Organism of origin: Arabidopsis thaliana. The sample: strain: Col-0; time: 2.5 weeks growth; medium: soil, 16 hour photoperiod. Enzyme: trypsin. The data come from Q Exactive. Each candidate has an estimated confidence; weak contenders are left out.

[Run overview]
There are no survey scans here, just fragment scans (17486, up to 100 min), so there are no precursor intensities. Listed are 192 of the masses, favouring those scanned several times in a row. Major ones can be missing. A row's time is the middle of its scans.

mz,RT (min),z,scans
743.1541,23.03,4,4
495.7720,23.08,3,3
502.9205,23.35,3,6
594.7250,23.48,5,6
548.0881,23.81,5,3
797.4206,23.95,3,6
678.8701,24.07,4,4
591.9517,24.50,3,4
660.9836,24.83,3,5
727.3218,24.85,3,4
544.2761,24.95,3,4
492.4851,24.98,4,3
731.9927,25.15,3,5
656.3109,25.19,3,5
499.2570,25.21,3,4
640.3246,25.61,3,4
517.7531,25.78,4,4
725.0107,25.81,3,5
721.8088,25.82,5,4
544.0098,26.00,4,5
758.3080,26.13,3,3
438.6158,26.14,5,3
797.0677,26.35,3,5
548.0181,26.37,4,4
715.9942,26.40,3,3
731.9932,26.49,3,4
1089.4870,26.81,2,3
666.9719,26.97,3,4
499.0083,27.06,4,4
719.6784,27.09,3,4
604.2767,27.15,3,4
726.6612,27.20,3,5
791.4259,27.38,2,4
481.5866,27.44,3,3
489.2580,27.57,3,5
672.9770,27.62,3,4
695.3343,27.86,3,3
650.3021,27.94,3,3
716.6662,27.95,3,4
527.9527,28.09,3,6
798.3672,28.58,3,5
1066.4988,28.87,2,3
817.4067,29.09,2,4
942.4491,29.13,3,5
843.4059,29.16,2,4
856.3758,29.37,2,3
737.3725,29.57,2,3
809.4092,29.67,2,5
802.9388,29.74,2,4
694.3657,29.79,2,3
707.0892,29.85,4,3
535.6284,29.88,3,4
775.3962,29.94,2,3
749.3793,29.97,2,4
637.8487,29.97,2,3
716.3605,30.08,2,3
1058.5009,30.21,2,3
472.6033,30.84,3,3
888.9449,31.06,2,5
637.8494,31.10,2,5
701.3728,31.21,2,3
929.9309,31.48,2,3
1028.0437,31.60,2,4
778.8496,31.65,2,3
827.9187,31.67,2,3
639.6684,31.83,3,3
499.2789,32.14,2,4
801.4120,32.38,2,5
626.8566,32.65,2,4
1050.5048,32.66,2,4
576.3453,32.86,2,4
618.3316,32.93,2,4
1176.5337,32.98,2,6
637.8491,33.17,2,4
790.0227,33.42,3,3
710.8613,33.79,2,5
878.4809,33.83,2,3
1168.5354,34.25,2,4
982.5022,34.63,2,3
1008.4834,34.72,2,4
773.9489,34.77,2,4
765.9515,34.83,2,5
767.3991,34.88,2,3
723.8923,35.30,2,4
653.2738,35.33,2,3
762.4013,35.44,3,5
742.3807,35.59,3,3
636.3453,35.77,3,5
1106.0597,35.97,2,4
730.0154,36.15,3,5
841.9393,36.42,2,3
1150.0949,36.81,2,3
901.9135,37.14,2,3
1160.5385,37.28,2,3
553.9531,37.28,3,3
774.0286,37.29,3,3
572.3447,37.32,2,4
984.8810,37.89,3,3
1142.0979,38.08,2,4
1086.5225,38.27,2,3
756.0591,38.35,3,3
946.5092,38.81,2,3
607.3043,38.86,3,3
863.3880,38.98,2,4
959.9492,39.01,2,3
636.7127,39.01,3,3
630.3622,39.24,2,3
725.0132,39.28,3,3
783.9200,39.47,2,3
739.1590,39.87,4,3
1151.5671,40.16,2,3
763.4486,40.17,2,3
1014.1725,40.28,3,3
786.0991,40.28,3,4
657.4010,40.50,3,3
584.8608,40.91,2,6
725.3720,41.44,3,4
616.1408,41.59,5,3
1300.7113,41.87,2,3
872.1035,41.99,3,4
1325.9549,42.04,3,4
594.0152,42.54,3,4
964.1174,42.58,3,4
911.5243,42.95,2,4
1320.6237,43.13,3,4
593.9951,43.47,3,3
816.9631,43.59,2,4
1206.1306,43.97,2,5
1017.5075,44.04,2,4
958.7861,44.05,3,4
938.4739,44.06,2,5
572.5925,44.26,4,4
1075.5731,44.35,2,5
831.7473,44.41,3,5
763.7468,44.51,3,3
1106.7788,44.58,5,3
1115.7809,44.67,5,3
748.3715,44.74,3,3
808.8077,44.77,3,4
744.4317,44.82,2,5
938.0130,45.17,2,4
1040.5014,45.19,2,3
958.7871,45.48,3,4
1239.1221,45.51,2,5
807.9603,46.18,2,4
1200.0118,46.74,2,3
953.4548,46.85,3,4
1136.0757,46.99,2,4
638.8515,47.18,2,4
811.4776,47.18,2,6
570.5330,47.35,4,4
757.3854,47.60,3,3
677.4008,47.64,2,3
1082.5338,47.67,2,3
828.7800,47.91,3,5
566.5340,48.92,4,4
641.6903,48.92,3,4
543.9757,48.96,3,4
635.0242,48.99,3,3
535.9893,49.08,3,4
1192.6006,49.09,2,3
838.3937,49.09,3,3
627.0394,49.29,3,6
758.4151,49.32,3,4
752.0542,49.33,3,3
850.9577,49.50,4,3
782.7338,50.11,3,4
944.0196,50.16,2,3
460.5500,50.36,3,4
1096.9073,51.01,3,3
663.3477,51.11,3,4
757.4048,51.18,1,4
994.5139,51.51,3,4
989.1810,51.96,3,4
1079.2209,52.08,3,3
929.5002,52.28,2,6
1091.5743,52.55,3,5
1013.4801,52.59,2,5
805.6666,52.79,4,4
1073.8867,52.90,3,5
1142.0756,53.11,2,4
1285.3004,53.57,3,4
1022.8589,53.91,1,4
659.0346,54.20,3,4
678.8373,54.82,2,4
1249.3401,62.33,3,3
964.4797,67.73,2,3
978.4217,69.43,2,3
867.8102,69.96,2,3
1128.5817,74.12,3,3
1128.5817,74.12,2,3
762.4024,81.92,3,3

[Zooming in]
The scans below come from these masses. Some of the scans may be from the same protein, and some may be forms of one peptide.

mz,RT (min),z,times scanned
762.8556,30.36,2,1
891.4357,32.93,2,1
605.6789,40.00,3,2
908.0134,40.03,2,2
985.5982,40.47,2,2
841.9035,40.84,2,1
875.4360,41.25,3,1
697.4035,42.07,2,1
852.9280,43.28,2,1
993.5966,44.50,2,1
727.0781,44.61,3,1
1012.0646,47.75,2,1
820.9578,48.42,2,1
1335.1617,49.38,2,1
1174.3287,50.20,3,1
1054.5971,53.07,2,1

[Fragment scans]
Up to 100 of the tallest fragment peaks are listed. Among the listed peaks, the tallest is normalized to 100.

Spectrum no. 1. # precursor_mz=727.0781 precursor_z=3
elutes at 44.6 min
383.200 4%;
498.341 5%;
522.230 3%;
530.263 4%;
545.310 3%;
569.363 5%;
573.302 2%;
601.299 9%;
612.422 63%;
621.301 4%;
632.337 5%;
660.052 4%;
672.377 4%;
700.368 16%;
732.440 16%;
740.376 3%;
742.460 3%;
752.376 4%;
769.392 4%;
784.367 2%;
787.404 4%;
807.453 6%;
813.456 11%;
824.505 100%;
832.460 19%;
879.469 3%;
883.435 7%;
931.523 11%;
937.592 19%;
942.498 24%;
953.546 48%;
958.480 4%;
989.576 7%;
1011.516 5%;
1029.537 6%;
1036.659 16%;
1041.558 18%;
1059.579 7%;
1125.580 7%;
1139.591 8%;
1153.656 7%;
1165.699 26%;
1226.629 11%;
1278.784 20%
ID: GGSPGDLFAVIEVIPDPVLKR
Probability correct: 0.90
Protein: Uncharacterized protein (C24_LOCUS20762, A0A5S9Y0X2)
Annotated peaks:
ion	m/z
y4-NH3	498.341
int PGDLF	530.263
int PGDLFA	601.299
y5	612.422
y18^3	660.052
b9-H2O	784.367
y7	824.505
b10-H2O	883.435
y8	937.592
y18^2	989.576
y9	1036.659
y10	1165.699
y11	1278.784

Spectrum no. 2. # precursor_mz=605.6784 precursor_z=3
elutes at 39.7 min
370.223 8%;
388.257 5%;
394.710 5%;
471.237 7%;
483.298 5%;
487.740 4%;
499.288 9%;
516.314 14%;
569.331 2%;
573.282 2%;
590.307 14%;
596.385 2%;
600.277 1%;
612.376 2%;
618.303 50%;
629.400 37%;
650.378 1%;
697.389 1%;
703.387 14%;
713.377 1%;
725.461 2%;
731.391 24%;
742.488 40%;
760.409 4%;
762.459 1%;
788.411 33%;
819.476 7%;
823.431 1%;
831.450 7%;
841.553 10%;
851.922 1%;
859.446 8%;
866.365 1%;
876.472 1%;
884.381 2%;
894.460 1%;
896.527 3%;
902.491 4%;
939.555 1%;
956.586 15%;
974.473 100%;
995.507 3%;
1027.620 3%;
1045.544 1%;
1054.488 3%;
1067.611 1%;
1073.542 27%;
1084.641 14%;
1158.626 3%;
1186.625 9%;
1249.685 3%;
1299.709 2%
ID: RAEGGFLGADVILQQLK
Probability correct: 0.99
Protein: Aminomethyltransferase, mitochondrial (GDCST, O65396)
Annotated peaks:
ion	m/z
y3	388.257
b8^2	394.710
b5	471.237
int ILQQ	483.298
b10^2	487.740
y4-NH3	499.288
y4	516.314
a6	590.307
y5-NH3	612.376
b6	618.303
y5	629.400
a7	703.387
b7-H2O	713.377
y6-NH3	725.461
b7	731.391
y6	742.488
a8	760.409
b8	788.411
a9	831.450
y7	841.553
b9	859.446
y8-NH3	939.555
y8	956.586
b10	974.473
y9	1027.620
a11	1045.544
y10-NH3	1067.611
b11	1073.542
y10	1084.641
a12	1158.626
b12	1186.625
b13	1299.709

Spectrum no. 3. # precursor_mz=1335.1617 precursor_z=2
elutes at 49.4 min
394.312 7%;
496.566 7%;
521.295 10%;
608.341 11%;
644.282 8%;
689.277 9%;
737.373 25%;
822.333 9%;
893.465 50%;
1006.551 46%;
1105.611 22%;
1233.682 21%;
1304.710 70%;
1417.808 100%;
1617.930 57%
ID: FEDDSIDETSILAQVLGVESSISSK
Probability correct: 0.90
Protein: AT5g47860/MCA23_20 (MCA23.20, Q9FIJ5)
Annotated peaks:
ion	m/z
y5	521.295
y12-H2O^2	608.341
b6-H2O	689.277
y7	737.373
b7	822.333
y9	893.465
y10	1006.551
y11	1105.611
y12	1233.682
y13	1304.710
y14	1417.808
y16	1617.930

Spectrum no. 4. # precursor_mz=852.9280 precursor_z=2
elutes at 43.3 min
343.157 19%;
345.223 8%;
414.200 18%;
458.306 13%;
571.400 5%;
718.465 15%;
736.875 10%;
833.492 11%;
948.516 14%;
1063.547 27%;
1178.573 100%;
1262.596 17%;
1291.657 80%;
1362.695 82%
ID: DVQALDDDDFILIGR
Probability correct: 0.99
Protein: 4-hydroxy-tetrahydrodipicolinate synthase 2, chloroplastic (DHDPS2, Q9FVC8)
Annotated peaks:
ion	m/z
y3	345.223
b4	414.200
y4	458.306
y5	571.400
y6	718.465
y13-H2O^2	736.875
y7	833.492
y8	948.516
y9	1063.547
y10	1178.573
y11	1291.657
y12	1362.695

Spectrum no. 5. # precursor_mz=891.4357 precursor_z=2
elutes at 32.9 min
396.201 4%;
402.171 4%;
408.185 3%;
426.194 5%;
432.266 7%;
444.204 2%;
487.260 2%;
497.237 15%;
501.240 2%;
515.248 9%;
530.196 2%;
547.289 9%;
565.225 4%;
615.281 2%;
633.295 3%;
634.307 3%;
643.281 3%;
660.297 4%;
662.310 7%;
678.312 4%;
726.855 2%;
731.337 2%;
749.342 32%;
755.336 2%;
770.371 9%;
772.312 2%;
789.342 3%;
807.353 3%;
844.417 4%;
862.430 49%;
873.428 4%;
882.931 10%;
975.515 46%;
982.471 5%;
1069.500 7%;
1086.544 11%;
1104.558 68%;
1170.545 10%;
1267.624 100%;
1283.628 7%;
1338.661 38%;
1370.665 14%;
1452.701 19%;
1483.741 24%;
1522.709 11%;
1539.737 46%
ID: EISNAYEILSDDEKR
Probability correct: 0.99
Protein: Uncharacterized protein (C24_LOCUS20762, A0A5S9Y0X2)
Annotated peaks:
ion	m/z
b5-H2O	497.237
b5	515.248
y4	547.289
b6-H2O	660.297
y5	662.310
b6	678.312
y12^2	726.855
y6-H2O	731.337
y6	749.342
y13^2	770.371
b7-H2O	789.342
b7	807.353
y7-H2O	844.417
y7	862.430
y8	975.515
y9-H2O	1086.544
y9	1104.558
y10	1267.624
y11	1338.661
y12	1452.701
y13-NH3	1522.709
y13	1539.737

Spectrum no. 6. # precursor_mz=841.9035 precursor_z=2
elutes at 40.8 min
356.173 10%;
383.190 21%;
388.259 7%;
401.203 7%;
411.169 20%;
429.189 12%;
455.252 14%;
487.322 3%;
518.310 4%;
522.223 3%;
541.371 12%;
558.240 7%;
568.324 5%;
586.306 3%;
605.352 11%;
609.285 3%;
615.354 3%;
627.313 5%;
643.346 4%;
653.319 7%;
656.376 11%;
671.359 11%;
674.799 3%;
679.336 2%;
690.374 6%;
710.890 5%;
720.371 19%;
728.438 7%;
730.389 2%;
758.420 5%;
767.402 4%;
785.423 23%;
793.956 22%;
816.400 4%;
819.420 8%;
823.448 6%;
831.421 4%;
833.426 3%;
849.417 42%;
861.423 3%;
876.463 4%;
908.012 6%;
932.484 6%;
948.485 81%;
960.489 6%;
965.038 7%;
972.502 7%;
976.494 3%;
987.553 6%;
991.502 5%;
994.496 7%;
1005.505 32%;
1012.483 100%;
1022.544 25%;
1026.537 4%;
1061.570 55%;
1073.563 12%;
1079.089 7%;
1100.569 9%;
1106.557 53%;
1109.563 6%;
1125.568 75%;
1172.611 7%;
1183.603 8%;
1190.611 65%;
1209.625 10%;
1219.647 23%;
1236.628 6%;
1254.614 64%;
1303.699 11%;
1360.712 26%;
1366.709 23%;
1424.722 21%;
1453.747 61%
ID: EEGLELYEDM(+15.99)ILGR
Probability correct: 0.99
Protein: Pyruvate dehydrogenase E1 component subunit alpha (AT9943_LOCUS7, A0A7G2DRX4)
Annotated peaks:
ion	m/z
b5	558.240
y5	605.352
b6-H2O	653.319
y6-CH4SO	656.376
y6	720.371
y7-CH4SO	785.423
y7-H2O	831.421
y7	849.417
y8-CH4SO	948.485
y8	1012.483
y9-CH4SO	1061.570
y9	1125.568
y10-CH4SO	1190.611
y10	1254.614
y11-CH4SO	1303.699
y12-CH4SO	1360.712
y12	1424.722
Probably mixed in: TQSFLTWESLESVR (2+), giving y8 1005.505, y9 1106.557, y10 1219.647, y11 1366.709, y12 1453.747

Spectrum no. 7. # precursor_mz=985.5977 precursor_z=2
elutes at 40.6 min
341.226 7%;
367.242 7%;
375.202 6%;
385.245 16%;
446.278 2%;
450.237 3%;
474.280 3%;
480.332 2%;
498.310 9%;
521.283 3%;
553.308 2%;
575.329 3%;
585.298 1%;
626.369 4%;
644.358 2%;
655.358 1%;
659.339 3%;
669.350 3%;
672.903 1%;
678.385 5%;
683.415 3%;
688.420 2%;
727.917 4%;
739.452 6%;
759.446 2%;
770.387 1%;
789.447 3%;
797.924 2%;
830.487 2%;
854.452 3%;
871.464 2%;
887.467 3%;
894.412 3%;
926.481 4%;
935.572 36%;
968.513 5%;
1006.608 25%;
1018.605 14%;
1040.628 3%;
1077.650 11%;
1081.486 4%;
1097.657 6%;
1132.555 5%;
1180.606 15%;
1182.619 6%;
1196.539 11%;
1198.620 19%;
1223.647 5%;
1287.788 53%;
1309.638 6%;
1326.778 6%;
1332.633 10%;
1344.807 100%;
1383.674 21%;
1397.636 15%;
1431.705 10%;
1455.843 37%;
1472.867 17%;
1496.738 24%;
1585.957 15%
ID: SLLALQGPLAAPVLQHLTK
Probability correct: 0.99
Protein: Aminomethyltransferase, mitochondrial (GDCST, O65396)
Annotated peaks:
ion	m/z
b4-H2O	367.242
b4	385.245
y4	498.310
y5	626.369
y13^2	672.903
b7	683.415
int PVLQHL	688.420
y6	739.452
y8	935.572
y9	1006.608
b11-NH3	1018.605
y10	1077.650
y12	1287.788
y13-H2O	1326.778
y13	1344.807
b15-NH3	1455.843
b15	1472.867
y15	1585.957

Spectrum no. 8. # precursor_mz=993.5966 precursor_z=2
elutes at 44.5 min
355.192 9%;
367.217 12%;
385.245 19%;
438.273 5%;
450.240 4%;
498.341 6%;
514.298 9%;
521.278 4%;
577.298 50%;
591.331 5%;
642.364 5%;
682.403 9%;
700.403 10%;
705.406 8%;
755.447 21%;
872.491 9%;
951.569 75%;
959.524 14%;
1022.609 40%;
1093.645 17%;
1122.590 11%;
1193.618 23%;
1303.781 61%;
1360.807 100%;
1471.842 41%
Compared with scan 7, the neutral mass is about 16.00 Da heavier. Recurring here: scan 7's b4. Shifted by that mass: that scan's y4 to 514.298, y5 to 642.364, y6 to 755.447, y8 to 951.569, y9 to 1022.609.
ID: SLLALQGPLAAPVLQH(+15.99)LTK
Probability correct: 0.70
Protein: Aminomethyltransferase, mitochondrial (GDCST, O65396), if the peptide is right
Annotated peaks:
ion	m/z
b4	385.245
int PVLQ	438.273
y4	514.298
int PVLQH(+15.99)	591.331
y5	642.364
y6	755.447
y8	951.569
y9	1022.609
y10	1093.645
y12	1303.781
y13	1360.807
y14-NH3	1471.842

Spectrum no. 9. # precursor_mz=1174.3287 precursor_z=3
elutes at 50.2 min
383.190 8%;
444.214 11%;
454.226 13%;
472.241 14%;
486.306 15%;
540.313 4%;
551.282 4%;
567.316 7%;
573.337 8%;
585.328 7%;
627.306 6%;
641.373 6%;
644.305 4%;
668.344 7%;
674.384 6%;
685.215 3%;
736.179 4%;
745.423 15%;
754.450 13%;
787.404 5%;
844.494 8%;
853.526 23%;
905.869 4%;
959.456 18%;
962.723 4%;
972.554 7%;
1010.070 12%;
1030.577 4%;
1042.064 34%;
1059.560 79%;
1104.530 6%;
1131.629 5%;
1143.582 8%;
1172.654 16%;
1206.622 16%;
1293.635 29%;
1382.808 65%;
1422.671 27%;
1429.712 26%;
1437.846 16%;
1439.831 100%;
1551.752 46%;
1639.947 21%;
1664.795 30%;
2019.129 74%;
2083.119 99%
ID: EASLAIPLFSPVLVPM(+15.99)AQSLGPLLSQVATSPTIR via the M+1 peak
Probability correct: 0.80
Other contenders: EASLAIPLFSPVLVP(+15.99)MAQSLGPLLSQVATSPTIR via the M+1 peak (0.10)
The doubt is over which residue is modified.
Protein: AT5g47860/MCA23_20 (MCA23.20, Q9FIJ5)
Annotated peaks (first sequence):
ion	m/z
b4-H2O	383.190
b5-H2O	454.226
b5	472.241
y4	486.306
b6-H2O	567.316
y5	573.337
b6	585.328
int PLFSPV	641.373
y6	674.384
y7	745.423
y8	844.494
y9	972.554
y20-CH4SO^2	1010.070
y20^2	1042.064
y11	1172.654
y13	1382.808
b14	1437.846
y14	1439.831
y16	1639.947
y20-CH4SO	2019.129
y20	2083.119

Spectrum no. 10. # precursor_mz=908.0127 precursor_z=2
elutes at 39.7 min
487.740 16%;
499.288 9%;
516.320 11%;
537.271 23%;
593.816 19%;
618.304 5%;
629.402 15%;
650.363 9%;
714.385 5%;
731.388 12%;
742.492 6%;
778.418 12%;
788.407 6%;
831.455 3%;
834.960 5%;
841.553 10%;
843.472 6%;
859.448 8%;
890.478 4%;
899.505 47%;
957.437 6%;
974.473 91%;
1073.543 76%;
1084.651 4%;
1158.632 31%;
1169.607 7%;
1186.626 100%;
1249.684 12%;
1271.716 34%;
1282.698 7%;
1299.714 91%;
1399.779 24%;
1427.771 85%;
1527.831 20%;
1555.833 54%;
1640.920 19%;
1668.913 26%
The same neutral mass as scan 2, at another charge and at about the same time. Recurring here: scan 2's b11, b12, b13, y4, y5, y6, y7 and y10.
ID: RAEGGFLGADVILQQLK
Probability correct: 0.99
Protein: Aminomethyltransferase, mitochondrial (GDCST, O65396)
Annotated peaks:
ion	m/z
b10^2	487.740
y4-NH3	499.288
y4	516.320
b11^2	537.271
b12^2	593.816
b6	618.304
y5	629.402
b13^2	650.363
b14^2	714.385
b7	731.388
y6	742.492
b15^2	778.418
b8	788.407
a9	831.455
b16^2	834.960
y7	841.553
b9	859.448
precursor-NH3^2	899.505
b10-NH3	957.437
b10	974.473
b11	1073.543
y10	1084.651
a12	1158.632
b12-NH3	1169.607
b12	1186.626
a13	1271.716
b13-NH3	1282.698
b13	1299.714
a14	1399.779
b14	1427.771
a15	1527.831
b15	1555.833
y16-H2O	1640.920
b16	1668.913

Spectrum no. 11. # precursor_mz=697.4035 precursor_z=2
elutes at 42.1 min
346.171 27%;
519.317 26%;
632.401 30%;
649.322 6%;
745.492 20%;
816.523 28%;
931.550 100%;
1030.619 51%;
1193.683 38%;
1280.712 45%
ID: ISYVDAILGTTLK
Probability correct: 0.99
Protein: Uncharacterized protein (C24_LOCUS20762, A0A5S9Y0X2)
Annotated peaks:
ion	m/z
y5	519.317
y6	632.401
b6	649.322
y7	745.492
y8	816.523
y9	931.550
y10	1030.619
y11	1193.683
y12	1280.712

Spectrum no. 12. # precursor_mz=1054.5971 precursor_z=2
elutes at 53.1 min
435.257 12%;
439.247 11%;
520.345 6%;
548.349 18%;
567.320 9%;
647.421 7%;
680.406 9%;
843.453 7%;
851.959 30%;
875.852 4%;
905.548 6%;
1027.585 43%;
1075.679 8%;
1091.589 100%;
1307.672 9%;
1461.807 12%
ID: (-17.03)-QILPLVEQLPPLYM(+15.99)DLVK
Probability correct: 0.60
Protein: AT5g47860/MCA23_20 (MCA23.20, Q9FIJ5), if the peptide is right
Annotated peaks:
ion	m/z
b4	435.257
b5	548.349
b6	647.421
y9-CH4SO	1027.585
y9	1091.589

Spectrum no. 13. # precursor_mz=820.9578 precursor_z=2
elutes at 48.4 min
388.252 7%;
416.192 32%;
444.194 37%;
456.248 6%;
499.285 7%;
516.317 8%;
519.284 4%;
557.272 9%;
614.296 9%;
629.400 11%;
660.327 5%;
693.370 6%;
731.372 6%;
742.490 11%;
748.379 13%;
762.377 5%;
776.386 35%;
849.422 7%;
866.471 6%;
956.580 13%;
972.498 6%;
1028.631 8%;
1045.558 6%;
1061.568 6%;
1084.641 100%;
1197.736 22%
Compared with scan 10, the neutral mass is about 174.11 Da lighter. Recurring here: scan 10's y4, y5, y6 and y10. Shifted by that mass: that scan's b6 to 444.194 (b5 here), b7 to 557.272 (b6 here), b8 to 614.296 (b7 here).
ID: AE(-18.01)GGFLGADVILQQLK
Probability correct: 0.85
Protein: Aminomethyltransferase, mitochondrial (GDCST, O65396)
Annotated peaks:
ion	m/z
y3	388.252
a5	416.192
b5	444.194
y4-NH3	499.285
y4	516.317
b6	557.272
b7	614.296
y5	629.400
y6	742.490
y8	956.580
y10	1084.641
y11	1197.736

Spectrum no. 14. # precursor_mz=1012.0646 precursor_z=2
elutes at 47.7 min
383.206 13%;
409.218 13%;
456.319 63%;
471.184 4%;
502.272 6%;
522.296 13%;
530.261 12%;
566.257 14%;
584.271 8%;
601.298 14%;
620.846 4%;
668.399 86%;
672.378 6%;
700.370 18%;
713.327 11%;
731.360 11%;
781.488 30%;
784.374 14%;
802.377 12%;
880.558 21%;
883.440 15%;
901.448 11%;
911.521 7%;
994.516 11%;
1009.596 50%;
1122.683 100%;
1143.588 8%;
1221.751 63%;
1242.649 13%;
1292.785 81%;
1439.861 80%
Against scan 1, this peptide measures about 156.10 Da lighter. Moved by the same mass: scan 1's y5 to 456.319 (y4 here), y7 to 668.399 (y6 here), y8 to 781.488 (y7 here), y9 to 880.558 (y8 here), y10 to 1009.596 (y9 here).
ID: GGSPGDLFAVIEVIPDPVLK
Probability correct: 0.99
Protein: Uncharacterized protein (C24_LOCUS20762, A0A5S9Y0X2)
Annotated peaks:
ion	m/z
y4	456.319
b6	471.184
int PDPVL	522.296
int PGDLF	530.261
b7-H2O	566.257
b7	584.271
int PGDLFA	601.298
y6	668.399
b8-H2O	713.327
y7	781.488
b9-H2O	784.374
b9	802.377
y8	880.558
b10-H2O	883.440
b10	901.448
y17^2	911.521
y9	1009.596
y10	1122.683
b12	1143.588
y11	1221.751
b13	1242.649
y12	1292.785
y13	1439.861

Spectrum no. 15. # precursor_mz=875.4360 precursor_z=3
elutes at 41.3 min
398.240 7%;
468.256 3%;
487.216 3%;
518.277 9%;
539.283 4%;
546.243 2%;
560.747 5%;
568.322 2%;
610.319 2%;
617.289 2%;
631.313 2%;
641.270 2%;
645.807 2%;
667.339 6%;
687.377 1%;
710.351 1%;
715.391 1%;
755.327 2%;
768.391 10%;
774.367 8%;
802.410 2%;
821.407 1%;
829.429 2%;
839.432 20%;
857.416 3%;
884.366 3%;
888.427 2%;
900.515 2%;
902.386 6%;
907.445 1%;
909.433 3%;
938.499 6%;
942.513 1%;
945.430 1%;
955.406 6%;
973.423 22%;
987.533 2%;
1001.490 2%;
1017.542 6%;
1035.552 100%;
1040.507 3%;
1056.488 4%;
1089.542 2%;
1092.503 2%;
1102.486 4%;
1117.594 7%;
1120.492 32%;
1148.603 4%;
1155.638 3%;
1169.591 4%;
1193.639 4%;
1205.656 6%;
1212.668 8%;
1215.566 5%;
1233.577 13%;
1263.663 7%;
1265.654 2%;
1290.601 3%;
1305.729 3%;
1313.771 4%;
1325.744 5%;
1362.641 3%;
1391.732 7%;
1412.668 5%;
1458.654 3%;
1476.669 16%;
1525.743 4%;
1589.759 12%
ID: EHNM(+15.99)LGGFAFIGEGIPVATGAAFSSK
Probability correct: 0.99
Protein: Pyruvate dehydrogenase E1 component subunit alpha (AT9943_LOCUS7, A0A7G2DRX4)
Annotated peaks:
ion	m/z
b9^2	487.216
y11^2	518.277
y5	539.283
b10^2	560.747
y6	610.319
b11^2	617.289
b5	641.270
b12^2	645.807
y7	667.339
b7	755.327
y8	768.391
y9-H2O	821.407
y9	839.432
b8-H2O	884.366
b8	902.386
y10	938.499
a9	945.430
b9-H2O	955.406
b9	973.423
y11-H2O	1017.542
y11	1035.552
b10-CH4SO	1056.488
a10	1092.503
b10-H2O	1102.486
b10	1120.492
y13	1205.656
b11-H2O	1215.566
b11	1233.577
b12	1290.601
y15	1391.732
b14-CH4SO	1412.668
b14-H2O	1458.654
b14	1476.669
b15-CH4SO	1525.743
b15	1589.759

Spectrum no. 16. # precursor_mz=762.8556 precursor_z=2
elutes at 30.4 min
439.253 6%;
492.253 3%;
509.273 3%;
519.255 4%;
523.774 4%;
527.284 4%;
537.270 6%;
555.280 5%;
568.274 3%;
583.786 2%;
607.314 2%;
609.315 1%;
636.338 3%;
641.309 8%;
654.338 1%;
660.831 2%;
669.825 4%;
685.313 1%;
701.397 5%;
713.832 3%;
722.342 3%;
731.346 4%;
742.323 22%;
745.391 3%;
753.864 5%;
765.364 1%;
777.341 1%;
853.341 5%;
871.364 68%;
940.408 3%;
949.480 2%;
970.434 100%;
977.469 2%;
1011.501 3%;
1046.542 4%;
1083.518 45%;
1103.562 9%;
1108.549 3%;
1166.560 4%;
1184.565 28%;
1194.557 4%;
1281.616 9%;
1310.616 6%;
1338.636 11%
ID: GEGPTLVEC(+71.04)ETYR
Probability correct: 0.90
Protein: Pyruvate dehydrogenase E1 component subunit alpha (AT9943_LOCUS7, A0A7G2DRX4)
Annotated peaks:
ion	m/z
a6	527.284
b6-H2O	537.270
b6	555.280
y4	568.274
y9-H2O^2	583.786
b7-H2O	636.338
y10^2	641.309
y11^2	669.825
y5	742.323
y6	871.364
y7	970.434
y8	1083.518
y9-H2O	1166.560
y9	1184.565
y10	1281.616
y11	1338.636

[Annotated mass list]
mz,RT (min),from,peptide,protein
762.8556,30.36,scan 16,GEGPTLVEC(+71.04)ETYR,Pyruvate dehydrogenase E1 component subunit alpha (A0A7G2DRX4)
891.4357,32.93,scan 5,EISNAYEILSDDEKR,Uncharacterized protein (A0A5S9Y0X2)
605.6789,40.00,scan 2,RAEGGFLGADVILQQLK,GDCST
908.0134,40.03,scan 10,RAEGGFLGADVILQQLK,GDCST
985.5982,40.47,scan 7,SLLALQGPLAAPVLQHLTK,GDCST
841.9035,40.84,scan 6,EEGLELYEDM(+15.99)ILGR,Pyruvate dehydrogenase E1 component subunit alpha (A0A7G2DRX4)
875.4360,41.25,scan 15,EHNM(+15.99)LGGFAFIGEGIPVATGAAFSSK,Pyruvate dehydrogenase E1 component subunit alpha (A0A7G2DRX4)
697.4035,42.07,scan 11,ISYVDAILGTTLK,Uncharacterized protein (A0A5S9Y0X2)
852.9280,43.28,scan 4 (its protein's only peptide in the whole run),DVQALDDDDFILIGR,DHDPS2 (rests on one peptide)
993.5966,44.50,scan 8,SLLALQGPLAAPVLQH(+15.99)LTK (uncertain),"GDCST, if the peptide is right"
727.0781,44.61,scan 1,GGSPGDLFAVIEVIPDPVLKR,Uncharacterized protein (A0A5S9Y0X2)
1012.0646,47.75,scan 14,GGSPGDLFAVIEVIPDPVLK,Uncharacterized protein (A0A5S9Y0X2)
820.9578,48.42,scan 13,AE(-18.01)GGFLGADVILQQLK,GDCST
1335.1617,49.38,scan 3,FEDDSIDETSILAQVLGVESSISSK,MCA23.20
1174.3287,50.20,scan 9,EASLAIPLFSPVLVPM(+15.99)AQSLGPLLSQVATSPTIR via the M+1 peak (site uncertain),MCA23.20
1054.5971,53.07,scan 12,(-17.03)-QILPLVEQLPPLYM(+15.99)DLVK (uncertain),"MCA23.20, if the peptide is right"

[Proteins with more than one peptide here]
- Scans 1, 5, 11 and 14: 4 peptides of Uncharacterized protein (C24_LOCUS20762, A0A5S9Y0X2). These scans cover residues 147-161, 346-366 and 377-389 of its 466 residues.
- Scans 2, 7, 10 and 13: 3 peptides of Aminomethyltransferase, mitochondrial (GDCST, O65396). These scans cover residues 182-200 and 302-318 of its 408 residues. Scan 8 may belong here too.
- Scans 3 and 9: 2 peptides of AT5g47860/MCA23_20 (MCA23.20, Q9FIJ5). These scans cover residues 212-245 and 312-336 of its 431 residues. Scan 12 may belong here too.
- Scans 6, 15 and 16: 3 peptides of Pyruvate dehydrogenase E1 component subunit alpha (AT9943_LOCUS7, A0A7G2DRX4). These scans cover residues 192-205, 292-317 and 419-431 of its 835 residues.